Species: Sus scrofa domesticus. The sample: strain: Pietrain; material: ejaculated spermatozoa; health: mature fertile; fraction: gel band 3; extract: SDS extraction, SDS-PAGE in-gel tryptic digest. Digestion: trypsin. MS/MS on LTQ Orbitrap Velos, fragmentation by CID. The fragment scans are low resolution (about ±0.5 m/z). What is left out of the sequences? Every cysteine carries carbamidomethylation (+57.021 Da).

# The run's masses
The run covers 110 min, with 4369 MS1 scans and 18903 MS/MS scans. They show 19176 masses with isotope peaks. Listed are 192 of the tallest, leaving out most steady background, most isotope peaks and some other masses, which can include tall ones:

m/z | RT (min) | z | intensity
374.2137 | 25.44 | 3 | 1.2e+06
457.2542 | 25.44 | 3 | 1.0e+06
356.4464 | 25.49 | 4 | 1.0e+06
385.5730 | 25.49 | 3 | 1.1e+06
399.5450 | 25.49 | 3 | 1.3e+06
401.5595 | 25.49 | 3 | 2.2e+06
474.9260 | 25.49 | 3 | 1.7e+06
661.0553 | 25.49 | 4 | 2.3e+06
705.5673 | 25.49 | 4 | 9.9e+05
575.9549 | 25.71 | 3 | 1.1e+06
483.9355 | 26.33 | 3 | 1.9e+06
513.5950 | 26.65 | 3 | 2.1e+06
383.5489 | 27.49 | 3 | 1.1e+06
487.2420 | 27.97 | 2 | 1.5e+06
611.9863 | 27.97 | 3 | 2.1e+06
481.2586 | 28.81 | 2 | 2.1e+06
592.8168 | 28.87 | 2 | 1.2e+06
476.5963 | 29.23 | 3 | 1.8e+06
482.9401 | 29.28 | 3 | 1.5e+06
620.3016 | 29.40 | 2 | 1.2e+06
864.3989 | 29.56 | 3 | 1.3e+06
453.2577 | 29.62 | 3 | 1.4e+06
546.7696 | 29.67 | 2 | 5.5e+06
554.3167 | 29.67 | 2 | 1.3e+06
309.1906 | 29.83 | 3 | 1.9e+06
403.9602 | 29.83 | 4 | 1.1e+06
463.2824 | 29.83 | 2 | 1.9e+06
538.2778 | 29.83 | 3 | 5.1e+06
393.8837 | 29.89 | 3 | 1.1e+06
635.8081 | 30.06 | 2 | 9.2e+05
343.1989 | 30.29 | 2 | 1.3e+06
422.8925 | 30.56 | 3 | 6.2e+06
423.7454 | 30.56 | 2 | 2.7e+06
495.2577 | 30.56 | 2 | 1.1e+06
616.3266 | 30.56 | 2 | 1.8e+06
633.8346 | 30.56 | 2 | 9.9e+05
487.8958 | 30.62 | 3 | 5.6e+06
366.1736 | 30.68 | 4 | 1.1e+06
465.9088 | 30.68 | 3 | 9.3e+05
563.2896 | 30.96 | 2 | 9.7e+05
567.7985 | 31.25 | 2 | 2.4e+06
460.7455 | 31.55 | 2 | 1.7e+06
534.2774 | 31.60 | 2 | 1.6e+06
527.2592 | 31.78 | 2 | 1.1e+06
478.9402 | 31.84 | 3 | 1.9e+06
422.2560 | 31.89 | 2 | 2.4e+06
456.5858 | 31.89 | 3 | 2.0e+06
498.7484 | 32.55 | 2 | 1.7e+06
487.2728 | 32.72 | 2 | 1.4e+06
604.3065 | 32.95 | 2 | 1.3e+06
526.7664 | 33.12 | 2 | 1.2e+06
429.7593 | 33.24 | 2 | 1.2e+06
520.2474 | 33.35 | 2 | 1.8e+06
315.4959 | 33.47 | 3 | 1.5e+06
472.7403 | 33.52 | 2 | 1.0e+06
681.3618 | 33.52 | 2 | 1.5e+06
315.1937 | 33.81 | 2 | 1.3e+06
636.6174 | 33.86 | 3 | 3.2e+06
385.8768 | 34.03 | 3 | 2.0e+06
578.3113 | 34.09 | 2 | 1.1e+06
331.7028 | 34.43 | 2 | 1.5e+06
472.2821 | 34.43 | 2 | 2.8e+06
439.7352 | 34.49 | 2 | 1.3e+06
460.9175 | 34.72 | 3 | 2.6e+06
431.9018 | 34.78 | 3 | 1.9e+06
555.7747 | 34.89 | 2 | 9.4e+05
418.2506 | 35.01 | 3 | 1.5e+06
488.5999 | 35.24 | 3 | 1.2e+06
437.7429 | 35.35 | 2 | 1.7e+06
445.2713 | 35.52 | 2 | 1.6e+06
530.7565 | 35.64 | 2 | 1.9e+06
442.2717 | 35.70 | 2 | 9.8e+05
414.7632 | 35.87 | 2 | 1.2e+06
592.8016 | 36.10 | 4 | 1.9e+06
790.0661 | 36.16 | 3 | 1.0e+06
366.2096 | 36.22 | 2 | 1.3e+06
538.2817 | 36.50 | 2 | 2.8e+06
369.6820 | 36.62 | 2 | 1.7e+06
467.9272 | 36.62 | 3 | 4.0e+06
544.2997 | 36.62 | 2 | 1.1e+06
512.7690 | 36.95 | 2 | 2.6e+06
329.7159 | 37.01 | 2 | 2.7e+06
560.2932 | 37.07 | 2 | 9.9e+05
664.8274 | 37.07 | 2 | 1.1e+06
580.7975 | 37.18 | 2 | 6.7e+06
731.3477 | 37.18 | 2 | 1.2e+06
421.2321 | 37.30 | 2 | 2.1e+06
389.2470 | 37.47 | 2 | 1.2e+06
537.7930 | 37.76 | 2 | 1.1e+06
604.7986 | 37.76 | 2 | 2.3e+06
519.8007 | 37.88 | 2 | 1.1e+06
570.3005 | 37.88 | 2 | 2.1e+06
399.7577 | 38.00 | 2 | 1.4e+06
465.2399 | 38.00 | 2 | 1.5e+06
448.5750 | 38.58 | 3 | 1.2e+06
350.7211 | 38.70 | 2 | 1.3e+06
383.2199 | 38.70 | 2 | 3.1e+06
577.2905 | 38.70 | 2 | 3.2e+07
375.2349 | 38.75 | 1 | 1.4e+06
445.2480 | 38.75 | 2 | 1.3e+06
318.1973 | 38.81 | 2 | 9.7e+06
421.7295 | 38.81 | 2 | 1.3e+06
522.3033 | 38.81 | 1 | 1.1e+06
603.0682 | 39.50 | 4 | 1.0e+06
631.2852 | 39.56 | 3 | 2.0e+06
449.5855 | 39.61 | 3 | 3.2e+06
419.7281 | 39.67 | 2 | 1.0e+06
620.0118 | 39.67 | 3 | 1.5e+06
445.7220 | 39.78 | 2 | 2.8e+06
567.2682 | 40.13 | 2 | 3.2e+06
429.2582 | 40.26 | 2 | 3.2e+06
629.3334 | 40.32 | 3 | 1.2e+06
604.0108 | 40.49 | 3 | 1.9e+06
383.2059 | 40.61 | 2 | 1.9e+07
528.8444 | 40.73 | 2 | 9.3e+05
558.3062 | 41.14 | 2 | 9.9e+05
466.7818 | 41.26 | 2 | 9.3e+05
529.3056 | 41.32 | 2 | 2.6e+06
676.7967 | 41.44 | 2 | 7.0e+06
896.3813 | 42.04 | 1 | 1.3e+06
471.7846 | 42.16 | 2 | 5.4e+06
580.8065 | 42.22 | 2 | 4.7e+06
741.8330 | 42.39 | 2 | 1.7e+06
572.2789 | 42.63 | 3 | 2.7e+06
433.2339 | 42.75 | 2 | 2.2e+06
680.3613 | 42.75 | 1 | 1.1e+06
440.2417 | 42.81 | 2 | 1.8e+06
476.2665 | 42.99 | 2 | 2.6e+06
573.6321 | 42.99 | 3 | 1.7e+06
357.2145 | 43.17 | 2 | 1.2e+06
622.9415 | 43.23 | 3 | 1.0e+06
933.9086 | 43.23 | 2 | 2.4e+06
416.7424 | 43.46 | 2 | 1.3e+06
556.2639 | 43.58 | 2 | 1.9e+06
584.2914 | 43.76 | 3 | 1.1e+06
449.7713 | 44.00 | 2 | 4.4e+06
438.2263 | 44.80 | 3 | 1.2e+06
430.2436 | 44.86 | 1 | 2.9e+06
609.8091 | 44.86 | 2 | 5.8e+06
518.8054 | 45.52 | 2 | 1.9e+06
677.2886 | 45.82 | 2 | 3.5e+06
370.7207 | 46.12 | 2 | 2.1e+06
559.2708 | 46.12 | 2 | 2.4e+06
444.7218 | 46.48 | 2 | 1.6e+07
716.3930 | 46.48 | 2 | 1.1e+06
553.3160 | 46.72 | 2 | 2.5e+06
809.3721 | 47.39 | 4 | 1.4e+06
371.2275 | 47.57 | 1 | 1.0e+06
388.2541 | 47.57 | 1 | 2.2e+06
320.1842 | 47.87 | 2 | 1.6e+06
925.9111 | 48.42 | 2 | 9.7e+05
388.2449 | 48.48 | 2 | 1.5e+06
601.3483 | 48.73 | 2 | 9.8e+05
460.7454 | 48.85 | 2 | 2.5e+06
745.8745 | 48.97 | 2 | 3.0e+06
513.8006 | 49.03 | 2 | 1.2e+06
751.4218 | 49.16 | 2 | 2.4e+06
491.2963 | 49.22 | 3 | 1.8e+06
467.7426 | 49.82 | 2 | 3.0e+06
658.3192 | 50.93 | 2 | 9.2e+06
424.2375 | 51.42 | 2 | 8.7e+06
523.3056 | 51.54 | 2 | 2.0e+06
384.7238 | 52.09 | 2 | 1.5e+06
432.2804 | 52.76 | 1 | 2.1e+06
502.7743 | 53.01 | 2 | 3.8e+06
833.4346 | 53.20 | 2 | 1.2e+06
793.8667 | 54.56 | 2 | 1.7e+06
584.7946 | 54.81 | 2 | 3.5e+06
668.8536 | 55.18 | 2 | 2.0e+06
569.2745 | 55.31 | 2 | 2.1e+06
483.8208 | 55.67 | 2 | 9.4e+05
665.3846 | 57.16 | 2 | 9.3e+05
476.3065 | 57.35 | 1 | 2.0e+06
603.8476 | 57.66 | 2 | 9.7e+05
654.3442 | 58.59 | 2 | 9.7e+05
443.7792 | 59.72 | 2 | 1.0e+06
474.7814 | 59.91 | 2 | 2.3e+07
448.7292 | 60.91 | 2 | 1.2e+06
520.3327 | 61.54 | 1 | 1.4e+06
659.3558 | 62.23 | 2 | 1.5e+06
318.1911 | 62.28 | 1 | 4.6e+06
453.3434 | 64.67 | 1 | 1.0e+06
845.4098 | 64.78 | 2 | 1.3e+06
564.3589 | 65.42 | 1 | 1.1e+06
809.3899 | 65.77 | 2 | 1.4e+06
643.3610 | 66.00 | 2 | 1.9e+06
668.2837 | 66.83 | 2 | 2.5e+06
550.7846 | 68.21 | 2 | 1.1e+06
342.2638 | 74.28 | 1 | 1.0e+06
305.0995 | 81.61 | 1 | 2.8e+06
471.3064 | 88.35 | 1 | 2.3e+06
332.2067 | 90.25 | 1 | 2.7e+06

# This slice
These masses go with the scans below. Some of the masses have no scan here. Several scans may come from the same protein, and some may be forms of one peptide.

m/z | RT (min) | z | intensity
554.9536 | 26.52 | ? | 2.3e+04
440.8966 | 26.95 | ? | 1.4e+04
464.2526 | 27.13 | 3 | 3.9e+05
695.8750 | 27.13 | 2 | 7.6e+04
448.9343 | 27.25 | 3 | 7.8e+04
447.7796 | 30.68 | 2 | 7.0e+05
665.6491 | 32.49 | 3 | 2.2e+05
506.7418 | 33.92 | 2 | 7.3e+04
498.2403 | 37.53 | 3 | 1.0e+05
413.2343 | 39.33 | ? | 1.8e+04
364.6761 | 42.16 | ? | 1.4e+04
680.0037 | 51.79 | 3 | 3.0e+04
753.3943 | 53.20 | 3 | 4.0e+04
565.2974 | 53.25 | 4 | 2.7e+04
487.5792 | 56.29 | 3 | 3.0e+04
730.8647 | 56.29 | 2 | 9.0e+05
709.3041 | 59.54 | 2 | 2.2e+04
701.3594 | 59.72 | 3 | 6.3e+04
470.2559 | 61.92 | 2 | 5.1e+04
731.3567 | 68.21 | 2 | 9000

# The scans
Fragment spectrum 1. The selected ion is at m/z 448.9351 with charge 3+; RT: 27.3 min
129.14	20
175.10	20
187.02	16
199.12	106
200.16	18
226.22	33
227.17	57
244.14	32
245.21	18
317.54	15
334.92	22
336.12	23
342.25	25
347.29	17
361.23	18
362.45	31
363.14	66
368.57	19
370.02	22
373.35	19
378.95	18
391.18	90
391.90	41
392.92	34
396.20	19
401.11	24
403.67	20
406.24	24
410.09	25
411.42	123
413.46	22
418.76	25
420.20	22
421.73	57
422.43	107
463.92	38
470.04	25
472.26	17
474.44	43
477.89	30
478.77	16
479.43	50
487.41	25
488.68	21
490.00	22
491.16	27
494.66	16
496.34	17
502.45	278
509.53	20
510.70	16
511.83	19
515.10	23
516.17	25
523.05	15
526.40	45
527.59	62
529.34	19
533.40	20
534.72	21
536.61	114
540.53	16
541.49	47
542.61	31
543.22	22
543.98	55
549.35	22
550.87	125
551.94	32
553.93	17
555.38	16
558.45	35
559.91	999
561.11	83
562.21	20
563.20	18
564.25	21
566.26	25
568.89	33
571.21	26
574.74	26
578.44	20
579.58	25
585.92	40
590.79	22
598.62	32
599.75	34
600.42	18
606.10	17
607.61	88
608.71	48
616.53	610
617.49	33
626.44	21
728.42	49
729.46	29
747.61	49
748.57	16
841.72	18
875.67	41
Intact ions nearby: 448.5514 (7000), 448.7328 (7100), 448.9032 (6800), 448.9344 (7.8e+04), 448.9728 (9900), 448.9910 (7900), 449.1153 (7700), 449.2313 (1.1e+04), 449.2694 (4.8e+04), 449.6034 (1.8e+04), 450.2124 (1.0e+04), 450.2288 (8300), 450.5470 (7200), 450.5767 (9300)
Assignments:
391.18  y3 +PFK
502.45  y9^2
559.91  y10^2 +D
616.53  y11^2 +L
411.42  y11^3
227.17  b2 +IL
342.25  b3 +D
550.87  y10-H2O^2
607.61  y11-H2O^2
199.12  a2
Peptide candidates:
1. ILDKKGEAVPFK, probability 0.99
Protein: Calcium-transporting ATPase (ATP2B4, A0A8D1J944)

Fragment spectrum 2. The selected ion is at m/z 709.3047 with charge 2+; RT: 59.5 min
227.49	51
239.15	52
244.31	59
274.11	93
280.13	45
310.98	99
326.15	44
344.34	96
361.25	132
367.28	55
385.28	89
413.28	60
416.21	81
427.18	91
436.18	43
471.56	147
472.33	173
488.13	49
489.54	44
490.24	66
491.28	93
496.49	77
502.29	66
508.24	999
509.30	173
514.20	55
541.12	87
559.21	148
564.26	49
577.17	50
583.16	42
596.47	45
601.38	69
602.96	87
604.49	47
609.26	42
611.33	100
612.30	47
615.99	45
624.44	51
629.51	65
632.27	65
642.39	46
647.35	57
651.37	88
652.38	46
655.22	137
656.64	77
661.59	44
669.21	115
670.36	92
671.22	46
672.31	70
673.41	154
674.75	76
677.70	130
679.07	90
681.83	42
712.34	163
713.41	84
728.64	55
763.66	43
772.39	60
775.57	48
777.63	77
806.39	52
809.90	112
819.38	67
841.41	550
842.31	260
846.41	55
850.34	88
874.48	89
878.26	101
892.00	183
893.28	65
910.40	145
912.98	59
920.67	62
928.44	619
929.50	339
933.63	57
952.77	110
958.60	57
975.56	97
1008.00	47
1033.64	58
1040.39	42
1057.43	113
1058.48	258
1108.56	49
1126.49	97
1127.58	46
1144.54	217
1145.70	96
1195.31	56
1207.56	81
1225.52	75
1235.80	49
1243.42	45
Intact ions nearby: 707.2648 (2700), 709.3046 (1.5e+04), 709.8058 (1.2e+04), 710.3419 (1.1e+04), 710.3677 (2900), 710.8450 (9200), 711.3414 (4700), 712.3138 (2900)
Assignments:
361.25  y2 +WR
508.24  y3 +F
655.22  y4 +F
712.34  y5 +G
841.41  y6 +E
928.44  y7 +S
1144.54  y9 +SE
274.11  b3 +SGE
577.17  b6 +SES
910.40  b9 +EGF
1243.42  b11 +FW
491.28  y3-NH3
1126.49  y9-H2O
472.33  b5-H2O
559.21  b6-H2O
1225.52  b11-H2O
1057.43  b10 or y8
509.30  y3 M+1
713.41  y5 M+1
842.31  y6 M+1
929.50  y7 M+1
1145.70  y9 M+1
Peptide candidates:
1. SGESESEGFFWR, probability 0.99
Protein: Leucine-rich repeat-containing protein 37A2 (LOC100626147, A0A287B9V6)

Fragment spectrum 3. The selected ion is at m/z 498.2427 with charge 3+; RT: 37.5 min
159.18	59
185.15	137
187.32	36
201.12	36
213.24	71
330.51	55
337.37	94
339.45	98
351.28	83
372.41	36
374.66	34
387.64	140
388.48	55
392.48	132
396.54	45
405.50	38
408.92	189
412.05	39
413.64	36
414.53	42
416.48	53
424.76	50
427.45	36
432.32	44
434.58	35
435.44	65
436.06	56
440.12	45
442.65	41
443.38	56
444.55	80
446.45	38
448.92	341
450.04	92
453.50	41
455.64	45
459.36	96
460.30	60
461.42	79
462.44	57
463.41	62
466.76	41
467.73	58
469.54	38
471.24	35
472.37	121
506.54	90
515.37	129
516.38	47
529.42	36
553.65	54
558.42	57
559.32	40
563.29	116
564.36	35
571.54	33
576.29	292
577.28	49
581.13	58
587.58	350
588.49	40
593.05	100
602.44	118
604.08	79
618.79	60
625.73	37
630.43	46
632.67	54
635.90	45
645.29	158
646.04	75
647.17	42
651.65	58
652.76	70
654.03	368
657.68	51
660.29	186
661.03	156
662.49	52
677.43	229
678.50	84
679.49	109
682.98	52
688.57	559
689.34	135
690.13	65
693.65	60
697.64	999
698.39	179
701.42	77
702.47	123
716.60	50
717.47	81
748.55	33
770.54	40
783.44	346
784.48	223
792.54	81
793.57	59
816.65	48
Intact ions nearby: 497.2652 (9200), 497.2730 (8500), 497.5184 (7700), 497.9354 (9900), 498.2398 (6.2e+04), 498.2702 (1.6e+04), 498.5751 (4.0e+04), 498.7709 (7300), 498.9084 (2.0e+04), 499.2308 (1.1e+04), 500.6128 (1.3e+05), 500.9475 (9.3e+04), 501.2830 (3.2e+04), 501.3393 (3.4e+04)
Assignments:
461.42  y3 +QWK
576.29  y4 +D
677.43  y5 +T
339.45  y5^2
792.54  y6 +D
654.03  y10^2
697.64  y11^2 +S
187.32  b2 +VS
515.37  b5 +KAE
701.42  b6 +W
351.28  b6^2
408.92  b7^2 +D
459.36  b8^2 +T
660.29  y5-NH3
688.57  y11-H2O^2
516.38  b5 M+1
577.28  y4 M+1
678.50  y5 M+1
Peptide candidates:
1. VSKAEWDTDQWK, probability 0.99
Protein: Leucine-rich repeat-containing protein 37A2 (LOC100626147, A0A287B9V6)

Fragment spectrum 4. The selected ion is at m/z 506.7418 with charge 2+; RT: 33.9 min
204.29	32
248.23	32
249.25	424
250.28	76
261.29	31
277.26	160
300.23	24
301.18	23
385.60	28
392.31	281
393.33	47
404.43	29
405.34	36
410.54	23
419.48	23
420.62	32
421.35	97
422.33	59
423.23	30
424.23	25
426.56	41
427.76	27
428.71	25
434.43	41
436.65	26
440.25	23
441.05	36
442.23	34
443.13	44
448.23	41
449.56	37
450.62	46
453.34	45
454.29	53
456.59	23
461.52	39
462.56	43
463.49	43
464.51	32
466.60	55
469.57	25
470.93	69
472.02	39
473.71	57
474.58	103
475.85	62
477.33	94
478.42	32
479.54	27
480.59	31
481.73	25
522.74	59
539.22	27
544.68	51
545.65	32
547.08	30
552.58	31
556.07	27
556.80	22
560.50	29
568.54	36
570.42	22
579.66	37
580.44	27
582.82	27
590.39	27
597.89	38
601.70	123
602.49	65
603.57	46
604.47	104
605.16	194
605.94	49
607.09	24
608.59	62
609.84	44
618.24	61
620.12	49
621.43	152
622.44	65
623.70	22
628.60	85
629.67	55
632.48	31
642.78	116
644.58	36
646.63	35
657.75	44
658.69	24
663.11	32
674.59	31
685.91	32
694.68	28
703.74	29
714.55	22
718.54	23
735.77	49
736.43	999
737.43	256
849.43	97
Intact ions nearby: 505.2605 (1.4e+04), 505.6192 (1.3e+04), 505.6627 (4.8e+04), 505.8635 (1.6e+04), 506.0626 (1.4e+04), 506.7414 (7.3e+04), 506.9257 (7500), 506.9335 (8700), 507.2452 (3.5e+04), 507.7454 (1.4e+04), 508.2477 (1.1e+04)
Assignments:
261.29  y2 +NK
421.35  y3 +C
621.43  y5 +LS
736.43  y6 +D
277.26  b2 +YL
392.31  b3 +D
604.47  y5-NH3
249.25  a2
477.33  a4
849.43  y7 or b7-NH3
393.33  b3 M+1
622.44  y5 M+1
737.43  y6 M+1
Peptide candidates:
1. YLDLSCNK, probability 0.95
Protein: a variant or close relative of Leucine-rich repeat-containing protein 37A2 (LOC100626147, A0A287B9V6)

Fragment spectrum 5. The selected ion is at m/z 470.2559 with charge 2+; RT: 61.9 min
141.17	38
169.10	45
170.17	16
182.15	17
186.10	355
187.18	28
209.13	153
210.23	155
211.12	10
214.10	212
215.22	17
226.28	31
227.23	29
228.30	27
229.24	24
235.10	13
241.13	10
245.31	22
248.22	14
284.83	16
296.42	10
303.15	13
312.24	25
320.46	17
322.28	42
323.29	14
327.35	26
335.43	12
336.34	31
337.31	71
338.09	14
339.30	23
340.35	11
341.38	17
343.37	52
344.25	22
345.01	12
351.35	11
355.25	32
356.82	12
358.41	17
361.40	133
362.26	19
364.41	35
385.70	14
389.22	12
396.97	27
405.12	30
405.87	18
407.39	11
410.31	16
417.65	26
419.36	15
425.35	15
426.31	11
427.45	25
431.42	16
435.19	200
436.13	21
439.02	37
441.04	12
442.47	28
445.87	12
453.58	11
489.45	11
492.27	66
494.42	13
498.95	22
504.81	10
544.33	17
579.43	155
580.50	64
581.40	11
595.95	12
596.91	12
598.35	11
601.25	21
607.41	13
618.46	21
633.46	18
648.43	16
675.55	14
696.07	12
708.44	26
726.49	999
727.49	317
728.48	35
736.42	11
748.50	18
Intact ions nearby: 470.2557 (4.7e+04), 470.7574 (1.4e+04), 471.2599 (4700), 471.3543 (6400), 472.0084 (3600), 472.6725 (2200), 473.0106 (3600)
Assignments:
322.28  y2 +FR
435.19  y3 +I
492.27  y4 +G
579.43  y5 +S
726.49  y6 +F
214.10  b2 +NV
361.40  b3 +F
618.46  b6 +SGI
708.44  y6-H2O
343.37  b3-H2O
186.10  a2
362.26  b3 M+1
436.13  y3 M+1
580.50  y5 M+1
727.49  y6 M+1
Peptide candidates:
1. NVFSGIFR, probability 0.99
Protein: Calcium-transporting ATPase (ATP2B4, A0A8D1J944)

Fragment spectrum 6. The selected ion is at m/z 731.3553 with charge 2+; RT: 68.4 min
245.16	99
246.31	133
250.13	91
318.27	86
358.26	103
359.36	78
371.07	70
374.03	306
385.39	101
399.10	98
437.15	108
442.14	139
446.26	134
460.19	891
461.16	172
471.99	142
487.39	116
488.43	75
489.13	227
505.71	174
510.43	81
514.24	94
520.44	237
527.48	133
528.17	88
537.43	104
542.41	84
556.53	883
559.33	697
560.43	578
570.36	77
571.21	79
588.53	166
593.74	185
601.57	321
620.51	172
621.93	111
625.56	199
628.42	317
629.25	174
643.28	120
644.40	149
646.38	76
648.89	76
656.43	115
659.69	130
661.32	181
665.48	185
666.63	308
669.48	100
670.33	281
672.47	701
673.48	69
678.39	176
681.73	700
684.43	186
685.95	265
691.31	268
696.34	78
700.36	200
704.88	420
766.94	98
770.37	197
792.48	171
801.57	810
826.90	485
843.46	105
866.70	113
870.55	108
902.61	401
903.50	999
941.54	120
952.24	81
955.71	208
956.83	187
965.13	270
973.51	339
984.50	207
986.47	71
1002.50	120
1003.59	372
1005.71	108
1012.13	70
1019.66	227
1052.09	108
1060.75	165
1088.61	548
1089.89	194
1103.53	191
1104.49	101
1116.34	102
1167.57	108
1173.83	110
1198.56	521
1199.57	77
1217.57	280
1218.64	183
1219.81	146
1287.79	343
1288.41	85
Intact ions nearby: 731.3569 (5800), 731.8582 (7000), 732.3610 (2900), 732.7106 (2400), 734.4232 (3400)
Assignments:
246.31  y2 +AR
460.19  y4 +TL
559.33  y5 +V
672.47  y6 +L
801.57  y7 +E
902.61  y8 +T
973.51  y9 +A
487.39  y9^2
1088.61  y10 +D
1217.57  y11 +E
245.16  b2 +N[Deamidated]E
374.03  b3 +E
489.13  b4 +D
661.32  b6 +AT
903.50  b8 +EL
1002.50  b9 +V
1103.53  b10 +T
1287.79  b12 +LA
643.28  b6-H2O
984.50  b9-H2O
1198.56  b11-H2O
673.48  y6 M+1
1104.49  b10 M+1
1218.64  y11 M+1
Peptide candidates:
1. N[Deamidated]EEDATELVTLAR, probability 0.95
Protein: Ubiquitin-like modifier-activating enzyme 1 (UBA1, A0A0B8RZ10)

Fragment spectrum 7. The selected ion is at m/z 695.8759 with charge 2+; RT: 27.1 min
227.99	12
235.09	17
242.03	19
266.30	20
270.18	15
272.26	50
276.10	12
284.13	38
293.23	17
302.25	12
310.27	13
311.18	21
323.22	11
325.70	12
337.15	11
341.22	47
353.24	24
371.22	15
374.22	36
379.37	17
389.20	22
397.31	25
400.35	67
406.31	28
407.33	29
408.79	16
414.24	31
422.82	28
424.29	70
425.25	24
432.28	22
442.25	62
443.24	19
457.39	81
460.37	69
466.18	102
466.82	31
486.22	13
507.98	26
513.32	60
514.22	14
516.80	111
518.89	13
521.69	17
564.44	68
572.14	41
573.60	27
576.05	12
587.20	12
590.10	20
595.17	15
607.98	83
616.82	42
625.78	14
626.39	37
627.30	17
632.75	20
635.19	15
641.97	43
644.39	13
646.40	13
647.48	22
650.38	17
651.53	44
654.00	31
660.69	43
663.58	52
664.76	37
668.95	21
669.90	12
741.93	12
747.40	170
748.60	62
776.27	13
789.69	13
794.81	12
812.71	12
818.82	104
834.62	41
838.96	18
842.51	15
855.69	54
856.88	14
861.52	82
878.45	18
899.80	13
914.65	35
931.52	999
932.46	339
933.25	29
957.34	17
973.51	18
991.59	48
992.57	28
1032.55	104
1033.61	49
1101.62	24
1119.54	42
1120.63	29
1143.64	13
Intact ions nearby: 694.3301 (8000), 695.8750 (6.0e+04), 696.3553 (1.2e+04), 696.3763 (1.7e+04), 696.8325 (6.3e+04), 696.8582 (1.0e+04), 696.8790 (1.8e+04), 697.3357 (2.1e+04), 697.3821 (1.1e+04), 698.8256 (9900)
Assignments:
272.26  y2 +PR
400.35  y3 +Q
513.32  y4 +I
747.40  y6 +PH
374.22  y6^2
834.62  y7 +S
931.52  y8 +P
466.18  y8^2
1032.55  y9 +T
516.80  y9^2
460.37  b5
991.59  b10
1119.54  b11 +Q
457.39  y8-H2O^2
607.98  y11-H2O^2
341.22  b4-H2O
442.25  b5-H2O
626.39  b7-H2O
1101.62  b11-H2O
432.28  a5
443.24  b5-H2O M+1
514.22  y4 M+1
627.30  b7-H2O M+1
748.60  y6 M+1
932.46  y8 M+1
992.57  b10 M+1
1033.61  y9 M+1
1120.63  b11 M+1
Peptide candidates:
1. ASSLTPSPHIQPR, probability 0.99
Protein: Uncharacterized protein (A0A8D1L8S2)

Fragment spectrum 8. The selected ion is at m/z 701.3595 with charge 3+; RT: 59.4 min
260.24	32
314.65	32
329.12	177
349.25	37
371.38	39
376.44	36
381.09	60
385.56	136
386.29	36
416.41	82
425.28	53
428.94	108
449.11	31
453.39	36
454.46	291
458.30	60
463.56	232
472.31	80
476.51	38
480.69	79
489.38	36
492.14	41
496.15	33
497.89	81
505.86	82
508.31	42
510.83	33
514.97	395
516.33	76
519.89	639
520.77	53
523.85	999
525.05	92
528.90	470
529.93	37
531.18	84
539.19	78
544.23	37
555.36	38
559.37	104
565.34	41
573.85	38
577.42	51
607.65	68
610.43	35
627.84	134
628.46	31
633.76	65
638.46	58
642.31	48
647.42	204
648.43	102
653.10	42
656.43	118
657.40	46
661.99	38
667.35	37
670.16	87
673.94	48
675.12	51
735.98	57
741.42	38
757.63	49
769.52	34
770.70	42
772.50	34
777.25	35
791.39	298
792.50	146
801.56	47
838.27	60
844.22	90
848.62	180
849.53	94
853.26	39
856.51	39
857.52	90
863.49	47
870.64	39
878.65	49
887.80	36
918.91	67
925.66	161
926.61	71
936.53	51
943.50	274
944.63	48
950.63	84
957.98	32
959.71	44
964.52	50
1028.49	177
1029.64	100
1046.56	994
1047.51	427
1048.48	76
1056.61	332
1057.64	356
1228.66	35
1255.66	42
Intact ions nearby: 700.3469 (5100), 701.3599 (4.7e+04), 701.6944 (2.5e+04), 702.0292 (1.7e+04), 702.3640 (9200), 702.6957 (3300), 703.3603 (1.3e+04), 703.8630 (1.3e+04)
Assignments:
416.41  y4
531.18  y5 +D
791.39  y7 +PY
1046.56  y10 +PTG
523.85  y10^2
667.35  y13^2 +SSL
772.50  y15^2 +PL
559.37  b5
769.52  b7 +PL
385.56  b7^2
856.51  b8 +S
428.94  b8^2
943.50  b9 +S
472.31  b9^2
1056.61  b10 +L
528.90  b10^2
577.42  b11^2 +P
627.84  b12^2 +T
844.22  b16^2
1028.49  y10-H2O
514.97  y10-H2O^2
519.89  b10-H2O^2
647.42  b13-H2O^2
329.12  y3 or b6^2
656.43  b6 or b13^2
792.50  y7 M+1
944.63  b9 M+1
1029.64  y10-H2O M+1
1047.51  y10 M+1
Peptide candidates:
1. RPSAFPLSSLPTGPYDSPGR, probability 0.99
Protein: Uncharacterized protein (A0A8D1L8S2)

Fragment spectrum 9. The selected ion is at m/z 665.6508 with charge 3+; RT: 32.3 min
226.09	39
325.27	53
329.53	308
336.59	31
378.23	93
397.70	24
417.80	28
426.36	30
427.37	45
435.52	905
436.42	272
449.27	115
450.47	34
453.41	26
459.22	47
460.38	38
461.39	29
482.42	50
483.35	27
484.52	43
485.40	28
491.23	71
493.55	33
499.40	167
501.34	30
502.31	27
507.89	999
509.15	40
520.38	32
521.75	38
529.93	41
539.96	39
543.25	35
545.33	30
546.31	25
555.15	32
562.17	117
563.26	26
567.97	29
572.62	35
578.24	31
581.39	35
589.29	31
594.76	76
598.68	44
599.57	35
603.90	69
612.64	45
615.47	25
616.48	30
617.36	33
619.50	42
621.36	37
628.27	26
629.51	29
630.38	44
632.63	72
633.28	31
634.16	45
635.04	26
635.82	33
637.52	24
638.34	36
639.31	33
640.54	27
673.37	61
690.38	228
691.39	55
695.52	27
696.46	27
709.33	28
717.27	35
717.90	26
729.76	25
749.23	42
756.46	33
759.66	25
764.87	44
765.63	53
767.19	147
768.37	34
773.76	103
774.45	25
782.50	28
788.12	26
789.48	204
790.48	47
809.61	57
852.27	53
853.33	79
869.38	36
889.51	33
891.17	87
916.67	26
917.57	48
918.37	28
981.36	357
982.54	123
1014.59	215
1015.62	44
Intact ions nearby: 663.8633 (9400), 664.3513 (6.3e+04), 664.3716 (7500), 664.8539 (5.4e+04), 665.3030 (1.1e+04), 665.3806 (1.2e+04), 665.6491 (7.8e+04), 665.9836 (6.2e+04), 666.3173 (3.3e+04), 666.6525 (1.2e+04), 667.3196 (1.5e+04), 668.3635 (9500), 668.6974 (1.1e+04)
Assignments:
378.23  y3 +CAK
449.27  y4 +A
562.17  y5 +L
690.38  y6 +Q
789.48  y7 +V
917.57  y8 +Q
1014.59  y9 +P
507.89  y9^2
891.17  y15^2
981.36  b8
773.76  b13^2
325.27  b3-H2O
450.47  y4 M+1
563.26  y5 M+1
691.39  y6 M+1
790.48  y7 M+1
918.37  y8 M+1
982.54  b8 M+1
1015.62  y9 M+1
Peptide candidates:
1. TLKM[Oxidation]DCSEPQVQLACAK, probability 0.99
Protein: Leucine-rich repeat-containing protein 37A2 (LOC100626147, A0A287B9V6)

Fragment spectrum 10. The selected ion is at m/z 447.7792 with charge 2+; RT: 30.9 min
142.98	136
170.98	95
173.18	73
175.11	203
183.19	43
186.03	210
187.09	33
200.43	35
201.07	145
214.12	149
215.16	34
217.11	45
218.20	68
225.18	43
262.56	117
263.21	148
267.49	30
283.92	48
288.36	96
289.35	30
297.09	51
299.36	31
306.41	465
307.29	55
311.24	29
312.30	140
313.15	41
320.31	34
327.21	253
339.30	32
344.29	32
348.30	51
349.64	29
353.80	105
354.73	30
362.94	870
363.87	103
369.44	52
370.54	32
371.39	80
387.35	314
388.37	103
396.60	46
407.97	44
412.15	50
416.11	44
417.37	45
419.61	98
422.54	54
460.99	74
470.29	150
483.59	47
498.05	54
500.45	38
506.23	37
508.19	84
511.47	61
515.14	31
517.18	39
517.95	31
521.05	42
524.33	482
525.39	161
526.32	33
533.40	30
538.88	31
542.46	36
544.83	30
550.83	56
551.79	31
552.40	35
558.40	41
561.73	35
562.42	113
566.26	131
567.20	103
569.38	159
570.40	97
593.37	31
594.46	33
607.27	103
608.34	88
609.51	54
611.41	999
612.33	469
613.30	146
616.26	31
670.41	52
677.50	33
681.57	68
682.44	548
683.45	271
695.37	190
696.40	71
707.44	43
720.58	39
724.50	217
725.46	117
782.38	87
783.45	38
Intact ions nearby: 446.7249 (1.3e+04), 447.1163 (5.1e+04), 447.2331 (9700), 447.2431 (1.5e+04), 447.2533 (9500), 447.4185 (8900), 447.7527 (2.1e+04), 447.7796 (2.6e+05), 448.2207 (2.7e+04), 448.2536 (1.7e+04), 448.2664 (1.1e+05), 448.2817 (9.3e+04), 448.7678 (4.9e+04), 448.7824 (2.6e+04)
Assignments:
175.11  y1 +R
288.36  y2 +I
387.35  y3 +V
524.33  y4 +H
611.41  y5 +S
306.41  y5^2
724.50  y6 +I
362.94  y6^2
508.19  b5
607.27  b6 +V
593.37  y5-H2O
707.44  y6-NH3
388.37  y3 M+1
525.39  y4 M+1
612.33  y5 M+1
725.46  y6 M+1
Peptide candidates:
1. GLISHVIR, probability 0.99
Protein: Leucine-rich repeat-containing protein 37A2 (LOC100626147, A0A287B9V6)

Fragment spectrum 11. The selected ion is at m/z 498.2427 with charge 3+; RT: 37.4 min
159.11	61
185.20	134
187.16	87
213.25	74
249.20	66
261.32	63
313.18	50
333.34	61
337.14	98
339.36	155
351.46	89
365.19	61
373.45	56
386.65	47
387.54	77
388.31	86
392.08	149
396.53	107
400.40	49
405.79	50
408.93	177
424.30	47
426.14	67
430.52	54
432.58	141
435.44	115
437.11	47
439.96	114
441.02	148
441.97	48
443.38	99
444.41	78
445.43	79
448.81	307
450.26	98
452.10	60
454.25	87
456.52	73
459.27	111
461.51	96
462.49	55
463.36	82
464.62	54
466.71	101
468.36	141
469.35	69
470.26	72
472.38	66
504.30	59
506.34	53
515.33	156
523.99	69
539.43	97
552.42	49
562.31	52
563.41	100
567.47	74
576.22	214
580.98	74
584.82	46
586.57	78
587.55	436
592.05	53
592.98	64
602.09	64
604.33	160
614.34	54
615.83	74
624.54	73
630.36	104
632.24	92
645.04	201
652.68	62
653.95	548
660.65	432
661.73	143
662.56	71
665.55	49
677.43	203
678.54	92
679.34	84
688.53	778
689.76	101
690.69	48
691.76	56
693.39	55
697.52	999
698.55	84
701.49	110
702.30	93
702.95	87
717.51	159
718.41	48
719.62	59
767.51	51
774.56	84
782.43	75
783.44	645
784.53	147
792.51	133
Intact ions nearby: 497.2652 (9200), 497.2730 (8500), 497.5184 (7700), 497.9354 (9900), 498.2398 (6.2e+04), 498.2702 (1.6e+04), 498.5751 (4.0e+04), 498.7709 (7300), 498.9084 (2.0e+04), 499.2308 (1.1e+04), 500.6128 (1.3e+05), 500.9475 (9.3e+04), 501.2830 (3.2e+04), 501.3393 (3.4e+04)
Same precursor as scan 3 and at about the same time. The peaks in common include scan 3's b7^2, b8^2, y4, y5, y5^2, y6, y10^2 and y11^2.
Assignments:
333.34  y2 +WK
576.22  y4 +DQ
677.43  y5 +T
339.36  y5^2
792.51  y6 +D
653.95  y10^2
697.52  y11^2 +S
187.16  b2 +VS
515.33  b5 +KAE
701.49  b6 +W
351.46  b6^2
408.93  b7^2 +D
459.27  b8^2 +T
688.53  y11-H2O^2
678.54  y5 M+1
Peptide candidates:
1. VSKAEWDTDQWK, probability 0.99
Protein: Leucine-rich repeat-containing protein 37A2 (LOC100626147, A0A287B9V6)

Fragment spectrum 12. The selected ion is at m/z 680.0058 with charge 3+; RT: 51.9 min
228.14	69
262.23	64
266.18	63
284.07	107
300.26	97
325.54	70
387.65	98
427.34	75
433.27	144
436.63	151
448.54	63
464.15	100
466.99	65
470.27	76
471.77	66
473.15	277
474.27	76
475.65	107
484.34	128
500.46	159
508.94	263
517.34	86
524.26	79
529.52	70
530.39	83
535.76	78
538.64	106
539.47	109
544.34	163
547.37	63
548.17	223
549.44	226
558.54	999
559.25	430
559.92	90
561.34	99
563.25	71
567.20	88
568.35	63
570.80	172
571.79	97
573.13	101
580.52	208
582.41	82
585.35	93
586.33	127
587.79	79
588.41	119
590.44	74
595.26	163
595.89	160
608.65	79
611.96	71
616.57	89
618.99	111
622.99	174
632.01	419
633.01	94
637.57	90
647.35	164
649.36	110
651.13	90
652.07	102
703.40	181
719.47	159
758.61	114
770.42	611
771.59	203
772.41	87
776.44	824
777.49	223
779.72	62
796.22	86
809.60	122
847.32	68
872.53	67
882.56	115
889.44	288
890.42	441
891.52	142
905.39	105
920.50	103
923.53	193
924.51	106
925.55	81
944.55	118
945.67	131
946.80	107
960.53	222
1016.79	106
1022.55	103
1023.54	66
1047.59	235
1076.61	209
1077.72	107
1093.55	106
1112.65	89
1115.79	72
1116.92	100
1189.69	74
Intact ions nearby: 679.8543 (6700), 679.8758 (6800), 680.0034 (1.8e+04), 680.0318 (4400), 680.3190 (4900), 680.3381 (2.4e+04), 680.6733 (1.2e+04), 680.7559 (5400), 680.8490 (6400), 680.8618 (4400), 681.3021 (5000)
Assignments:
517.34  y4
719.47  y6 +SD
776.44  y7 +G
923.53  y8 +F
1022.55  y9 +V
1093.55  y10 +A
547.37  y10^2
945.67  b8
508.94  b9^2 +A
1115.79  b10 +V
558.54  b10^2
632.01  b11^2 +F
777.49  y7 M+1
924.51  y8 M+1
1023.54  y9 M+1
Peptide candidates:
1. QNRFDGQVAVFGSDLQEK, probability 0.90
Protein: Ubiquitin-like modifier-activating enzyme 1 (UBA1, A0A0B8RZ10)

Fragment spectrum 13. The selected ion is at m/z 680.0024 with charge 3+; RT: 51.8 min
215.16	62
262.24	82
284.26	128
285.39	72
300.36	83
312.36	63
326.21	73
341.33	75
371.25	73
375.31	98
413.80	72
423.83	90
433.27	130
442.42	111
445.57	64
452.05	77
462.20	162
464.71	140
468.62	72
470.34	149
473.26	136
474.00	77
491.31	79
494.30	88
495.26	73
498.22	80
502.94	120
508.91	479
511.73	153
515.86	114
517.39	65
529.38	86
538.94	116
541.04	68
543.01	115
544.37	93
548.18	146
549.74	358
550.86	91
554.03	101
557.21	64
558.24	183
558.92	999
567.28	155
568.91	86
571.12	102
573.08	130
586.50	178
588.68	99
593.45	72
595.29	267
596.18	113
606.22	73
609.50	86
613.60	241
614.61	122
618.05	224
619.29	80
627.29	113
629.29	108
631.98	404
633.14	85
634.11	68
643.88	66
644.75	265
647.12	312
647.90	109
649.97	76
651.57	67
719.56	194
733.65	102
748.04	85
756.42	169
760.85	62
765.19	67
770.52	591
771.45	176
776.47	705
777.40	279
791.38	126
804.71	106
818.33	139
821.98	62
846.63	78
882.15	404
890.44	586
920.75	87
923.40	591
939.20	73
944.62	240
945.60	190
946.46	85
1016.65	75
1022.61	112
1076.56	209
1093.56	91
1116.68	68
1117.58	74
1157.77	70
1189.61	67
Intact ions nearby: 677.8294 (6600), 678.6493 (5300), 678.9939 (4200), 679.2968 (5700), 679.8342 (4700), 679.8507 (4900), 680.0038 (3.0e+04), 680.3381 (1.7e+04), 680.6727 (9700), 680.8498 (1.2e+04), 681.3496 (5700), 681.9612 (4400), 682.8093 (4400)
Same precursor as scan 12 and at about the same time. Shared peaks include that scan's b10^2, b11^2, y4, y6, y7, y8, y9 and y10.
Assignments:
517.39  y4
719.56  y6 +SD
776.47  y7 +G
923.40  y8 +F
1022.61  y9 +V
511.73  y9^2
1093.56  y10 +A
846.63  b7
423.83  b7^2
473.26  b8^2 +V
1016.65  b9 +A
508.91  b9^2
558.24  b10^2 +V
631.98  b11^2 +F
882.15  b16^2
529.38  b4-NH3
215.16  a2
371.25  a3
777.40  y7 M+1
Peptide candidates:
1. QNRFDGQVAVFGSDLQEK, probability 0.99
Protein: Ubiquitin-like modifier-activating enzyme 1 (UBA1, A0A0B8RZ10)

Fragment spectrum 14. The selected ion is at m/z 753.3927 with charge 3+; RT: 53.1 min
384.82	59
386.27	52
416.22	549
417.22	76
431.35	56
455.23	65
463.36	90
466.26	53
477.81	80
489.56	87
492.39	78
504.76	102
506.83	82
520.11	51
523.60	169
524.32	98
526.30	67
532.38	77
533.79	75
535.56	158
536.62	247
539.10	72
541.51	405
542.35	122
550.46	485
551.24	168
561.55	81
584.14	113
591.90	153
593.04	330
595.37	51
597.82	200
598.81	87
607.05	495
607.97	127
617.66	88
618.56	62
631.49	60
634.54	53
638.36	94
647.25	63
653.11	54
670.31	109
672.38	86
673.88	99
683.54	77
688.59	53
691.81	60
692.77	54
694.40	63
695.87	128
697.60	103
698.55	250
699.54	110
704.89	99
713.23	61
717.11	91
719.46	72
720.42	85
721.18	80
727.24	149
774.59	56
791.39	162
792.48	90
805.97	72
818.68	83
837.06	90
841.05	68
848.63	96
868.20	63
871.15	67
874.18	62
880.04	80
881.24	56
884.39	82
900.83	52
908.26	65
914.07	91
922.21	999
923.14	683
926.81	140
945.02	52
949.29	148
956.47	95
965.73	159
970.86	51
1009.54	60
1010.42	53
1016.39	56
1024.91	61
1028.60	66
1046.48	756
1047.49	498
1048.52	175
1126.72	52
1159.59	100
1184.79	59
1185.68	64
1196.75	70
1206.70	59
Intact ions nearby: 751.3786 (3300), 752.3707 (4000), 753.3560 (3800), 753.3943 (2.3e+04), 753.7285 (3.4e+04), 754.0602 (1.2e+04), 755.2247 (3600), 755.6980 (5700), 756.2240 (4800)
Relative to scan 8, the neutral mass is about 156.10 Da heavier. Shared peaks include scan 8's y4, y7, y10 and y10^2. Moved by the same mass, divided by the ion's charge: that scan's b7^2 to 463.36 (b8^2 here), b8^2 to 506.83 (b9^2 here), b9^2 to 550.46 (b10^2 here), b10^2 to 607.05 (b11^2 here), b16^2 to 922.21 (b17^2 here).
Assignments:
416.22  y4
694.40  y6 +YD
791.39  y7 +P
949.29  y9 +TG
1046.48  y10 +P
523.60  y10^2
1159.59  y11 +L
463.36  b8^2
506.83  b9^2 +S
550.46  b10^2 +S
607.05  b11^2 +L
922.21  b17^2
965.73  b18^2 +S
541.51  b10-H2O^2
417.22  y4 M+1
792.48  y7 M+1
1047.49  y10 M+1
Peptide candidates:
1. RRPSAFPLSSLPTGPYDSPGR, probability 0.99
Protein: Uncharacterized protein (A0A8D1L8S2)

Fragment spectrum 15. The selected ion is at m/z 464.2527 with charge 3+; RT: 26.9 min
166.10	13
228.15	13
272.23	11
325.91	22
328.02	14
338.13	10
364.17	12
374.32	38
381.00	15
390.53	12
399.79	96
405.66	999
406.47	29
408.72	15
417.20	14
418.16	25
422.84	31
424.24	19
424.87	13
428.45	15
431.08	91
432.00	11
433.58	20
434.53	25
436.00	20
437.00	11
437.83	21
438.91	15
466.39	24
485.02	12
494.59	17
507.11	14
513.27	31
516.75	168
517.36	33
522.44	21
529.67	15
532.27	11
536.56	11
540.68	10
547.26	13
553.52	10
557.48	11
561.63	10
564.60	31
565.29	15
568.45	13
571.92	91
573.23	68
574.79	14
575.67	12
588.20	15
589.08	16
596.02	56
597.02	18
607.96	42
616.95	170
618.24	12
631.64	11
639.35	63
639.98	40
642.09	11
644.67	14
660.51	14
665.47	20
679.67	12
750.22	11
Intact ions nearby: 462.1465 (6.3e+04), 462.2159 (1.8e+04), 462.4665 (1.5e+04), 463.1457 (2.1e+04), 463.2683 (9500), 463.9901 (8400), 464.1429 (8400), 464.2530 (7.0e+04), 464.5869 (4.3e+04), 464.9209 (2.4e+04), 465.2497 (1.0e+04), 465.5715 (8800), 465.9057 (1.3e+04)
Same neutral mass as scan 7, in a different charge state and at about the same time. The peaks in common include scan 7's y4, y6^2, y8^2 and y9^2.
Assignments:
513.27  y4
325.91  y5^2 +H
374.32  y6^2 +P
466.39  y8^2 +PS
516.75  y9^2 +T
573.23  y10^2 +L
616.95  y11^2 +S
607.96  y11-H2O^2
405.66  y11-H2O^3
Peptide candidates:
1. ASSLTPSPHIQPR, probability 0.99
Protein: Uncharacterized protein (A0A8D1L8S2)

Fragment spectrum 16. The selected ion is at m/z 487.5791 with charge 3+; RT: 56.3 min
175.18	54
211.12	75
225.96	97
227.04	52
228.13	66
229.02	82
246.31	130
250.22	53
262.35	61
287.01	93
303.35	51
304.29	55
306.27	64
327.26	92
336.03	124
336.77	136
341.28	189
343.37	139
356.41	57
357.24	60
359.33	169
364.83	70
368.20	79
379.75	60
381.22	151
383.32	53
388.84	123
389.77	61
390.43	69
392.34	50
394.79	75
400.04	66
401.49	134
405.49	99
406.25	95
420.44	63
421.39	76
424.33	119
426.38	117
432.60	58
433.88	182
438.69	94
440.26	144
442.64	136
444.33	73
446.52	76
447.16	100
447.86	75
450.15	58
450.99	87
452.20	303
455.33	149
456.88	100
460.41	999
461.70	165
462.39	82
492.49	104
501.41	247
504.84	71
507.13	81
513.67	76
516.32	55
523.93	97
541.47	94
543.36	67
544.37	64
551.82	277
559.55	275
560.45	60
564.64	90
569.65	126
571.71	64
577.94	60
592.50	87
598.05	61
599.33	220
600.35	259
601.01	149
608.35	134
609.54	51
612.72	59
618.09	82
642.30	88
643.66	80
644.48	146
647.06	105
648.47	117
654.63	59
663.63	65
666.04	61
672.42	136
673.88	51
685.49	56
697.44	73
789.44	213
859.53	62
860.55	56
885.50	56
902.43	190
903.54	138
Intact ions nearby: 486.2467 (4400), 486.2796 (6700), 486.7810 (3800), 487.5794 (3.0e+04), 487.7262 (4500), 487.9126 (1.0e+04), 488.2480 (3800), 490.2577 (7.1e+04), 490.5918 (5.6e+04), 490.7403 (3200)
Relative to scan 6, the neutral mass is about 0.98 Da lighter. Recurring here: that scan's y2, y4, y5 and y6.
Assignments:
175.18  y1 +R
246.31  y2 +A
359.33  y3 +L
460.41  y4 +T
559.55  y5 +V
672.42  y6 +L
336.77  y6^2
401.49  y7^2 +E
789.44  b7
902.43  b8 +L
501.41  b9^2 +V
551.82  b10^2 +T
608.35  b11^2 +L
341.28  y3-H2O
560.45  y5 M+1
903.54  b8 M+1
Peptide candidates:
1. NEEDATELVTLAR, probability 0.99
Protein: Ubiquitin-like modifier-activating enzyme 1 (UBA1, A0A0B8RZ10)

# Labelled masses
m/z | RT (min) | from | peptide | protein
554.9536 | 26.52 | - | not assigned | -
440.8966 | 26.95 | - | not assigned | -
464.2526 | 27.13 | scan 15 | ASSLTPSPHIQPR | Uncharacterized protein (A0A8D1L8S2)
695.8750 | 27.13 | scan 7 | ASSLTPSPHIQPR | Uncharacterized protein (A0A8D1L8S2)
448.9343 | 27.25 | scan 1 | ILDKKGEAVPFK | ATP2B4
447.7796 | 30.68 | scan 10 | GLISHVIR | Leucine-rich repeat-containing protein 37A2 (A0A287B9V6)
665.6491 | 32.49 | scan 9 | TLKM[Oxidation]DCSEPQVQLACAK | Leucine-rich repeat-containing protein 37A2 (A0A287B9V6)
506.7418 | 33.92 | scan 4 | YLDLSCNK | a variant or close relative of Leucine-rich repeat-containing protein 37A2 (A0A287B9V6)
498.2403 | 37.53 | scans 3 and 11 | VSKAEWDTDQWK | Leucine-rich repeat-containing protein 37A2 (A0A287B9V6)
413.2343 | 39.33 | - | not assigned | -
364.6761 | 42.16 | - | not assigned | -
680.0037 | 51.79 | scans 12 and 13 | QNRFDGQVAVFGSDLQEK | UBA1
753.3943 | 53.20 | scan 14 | RRPSAFPLSSLPTGPYDSPGR | Uncharacterized protein (A0A8D1L8S2)
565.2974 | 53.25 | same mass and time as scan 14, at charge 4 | RRPSAFPLSSLPTGPYDSPGR | Uncharacterized protein (A0A8D1L8S2)
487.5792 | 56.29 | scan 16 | NEEDATELVTLAR | UBA1
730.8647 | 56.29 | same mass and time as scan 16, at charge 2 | NEEDATELVTLAR | UBA1
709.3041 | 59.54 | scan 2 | SGESESEGFFWR | Leucine-rich repeat-containing protein 37A2 (A0A287B9V6)
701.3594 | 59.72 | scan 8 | RPSAFPLSSLPTGPYDSPGR | Uncharacterized protein (A0A8D1L8S2)
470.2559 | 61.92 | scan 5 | NVFSGIFR | ATP2B4
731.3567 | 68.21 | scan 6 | N[Deamidated]EEDATELVTLAR | UBA1

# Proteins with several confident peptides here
- Scans 1 and 5: 2 peptides of Calcium-transporting ATPase (ATP2B4, A0A8D1J944). These scans cover residues 604-615 and 986-993 of its 1210 residues.
- Scans 2, 3, 4, 9, 10 and 11: 5 peptides of Leucine-rich repeat-containing protein 37A2 (LOC100626147, A0A287B9V6) or of its close relatives.
- Scans 6, 12, 13 and 16: 2 peptides of Ubiquitin-like modifier-activating enzyme 1 (UBA1, A0A0B8RZ10). These scans cover residues 351-363 and 448-465 of its 1058 residues.
- Scans 7, 8, 14 and 15: 3 peptides of Uncharacterized protein (A0A8D1L8S2). These scans cover residues 65-77 and 258-278 of its 286 residues.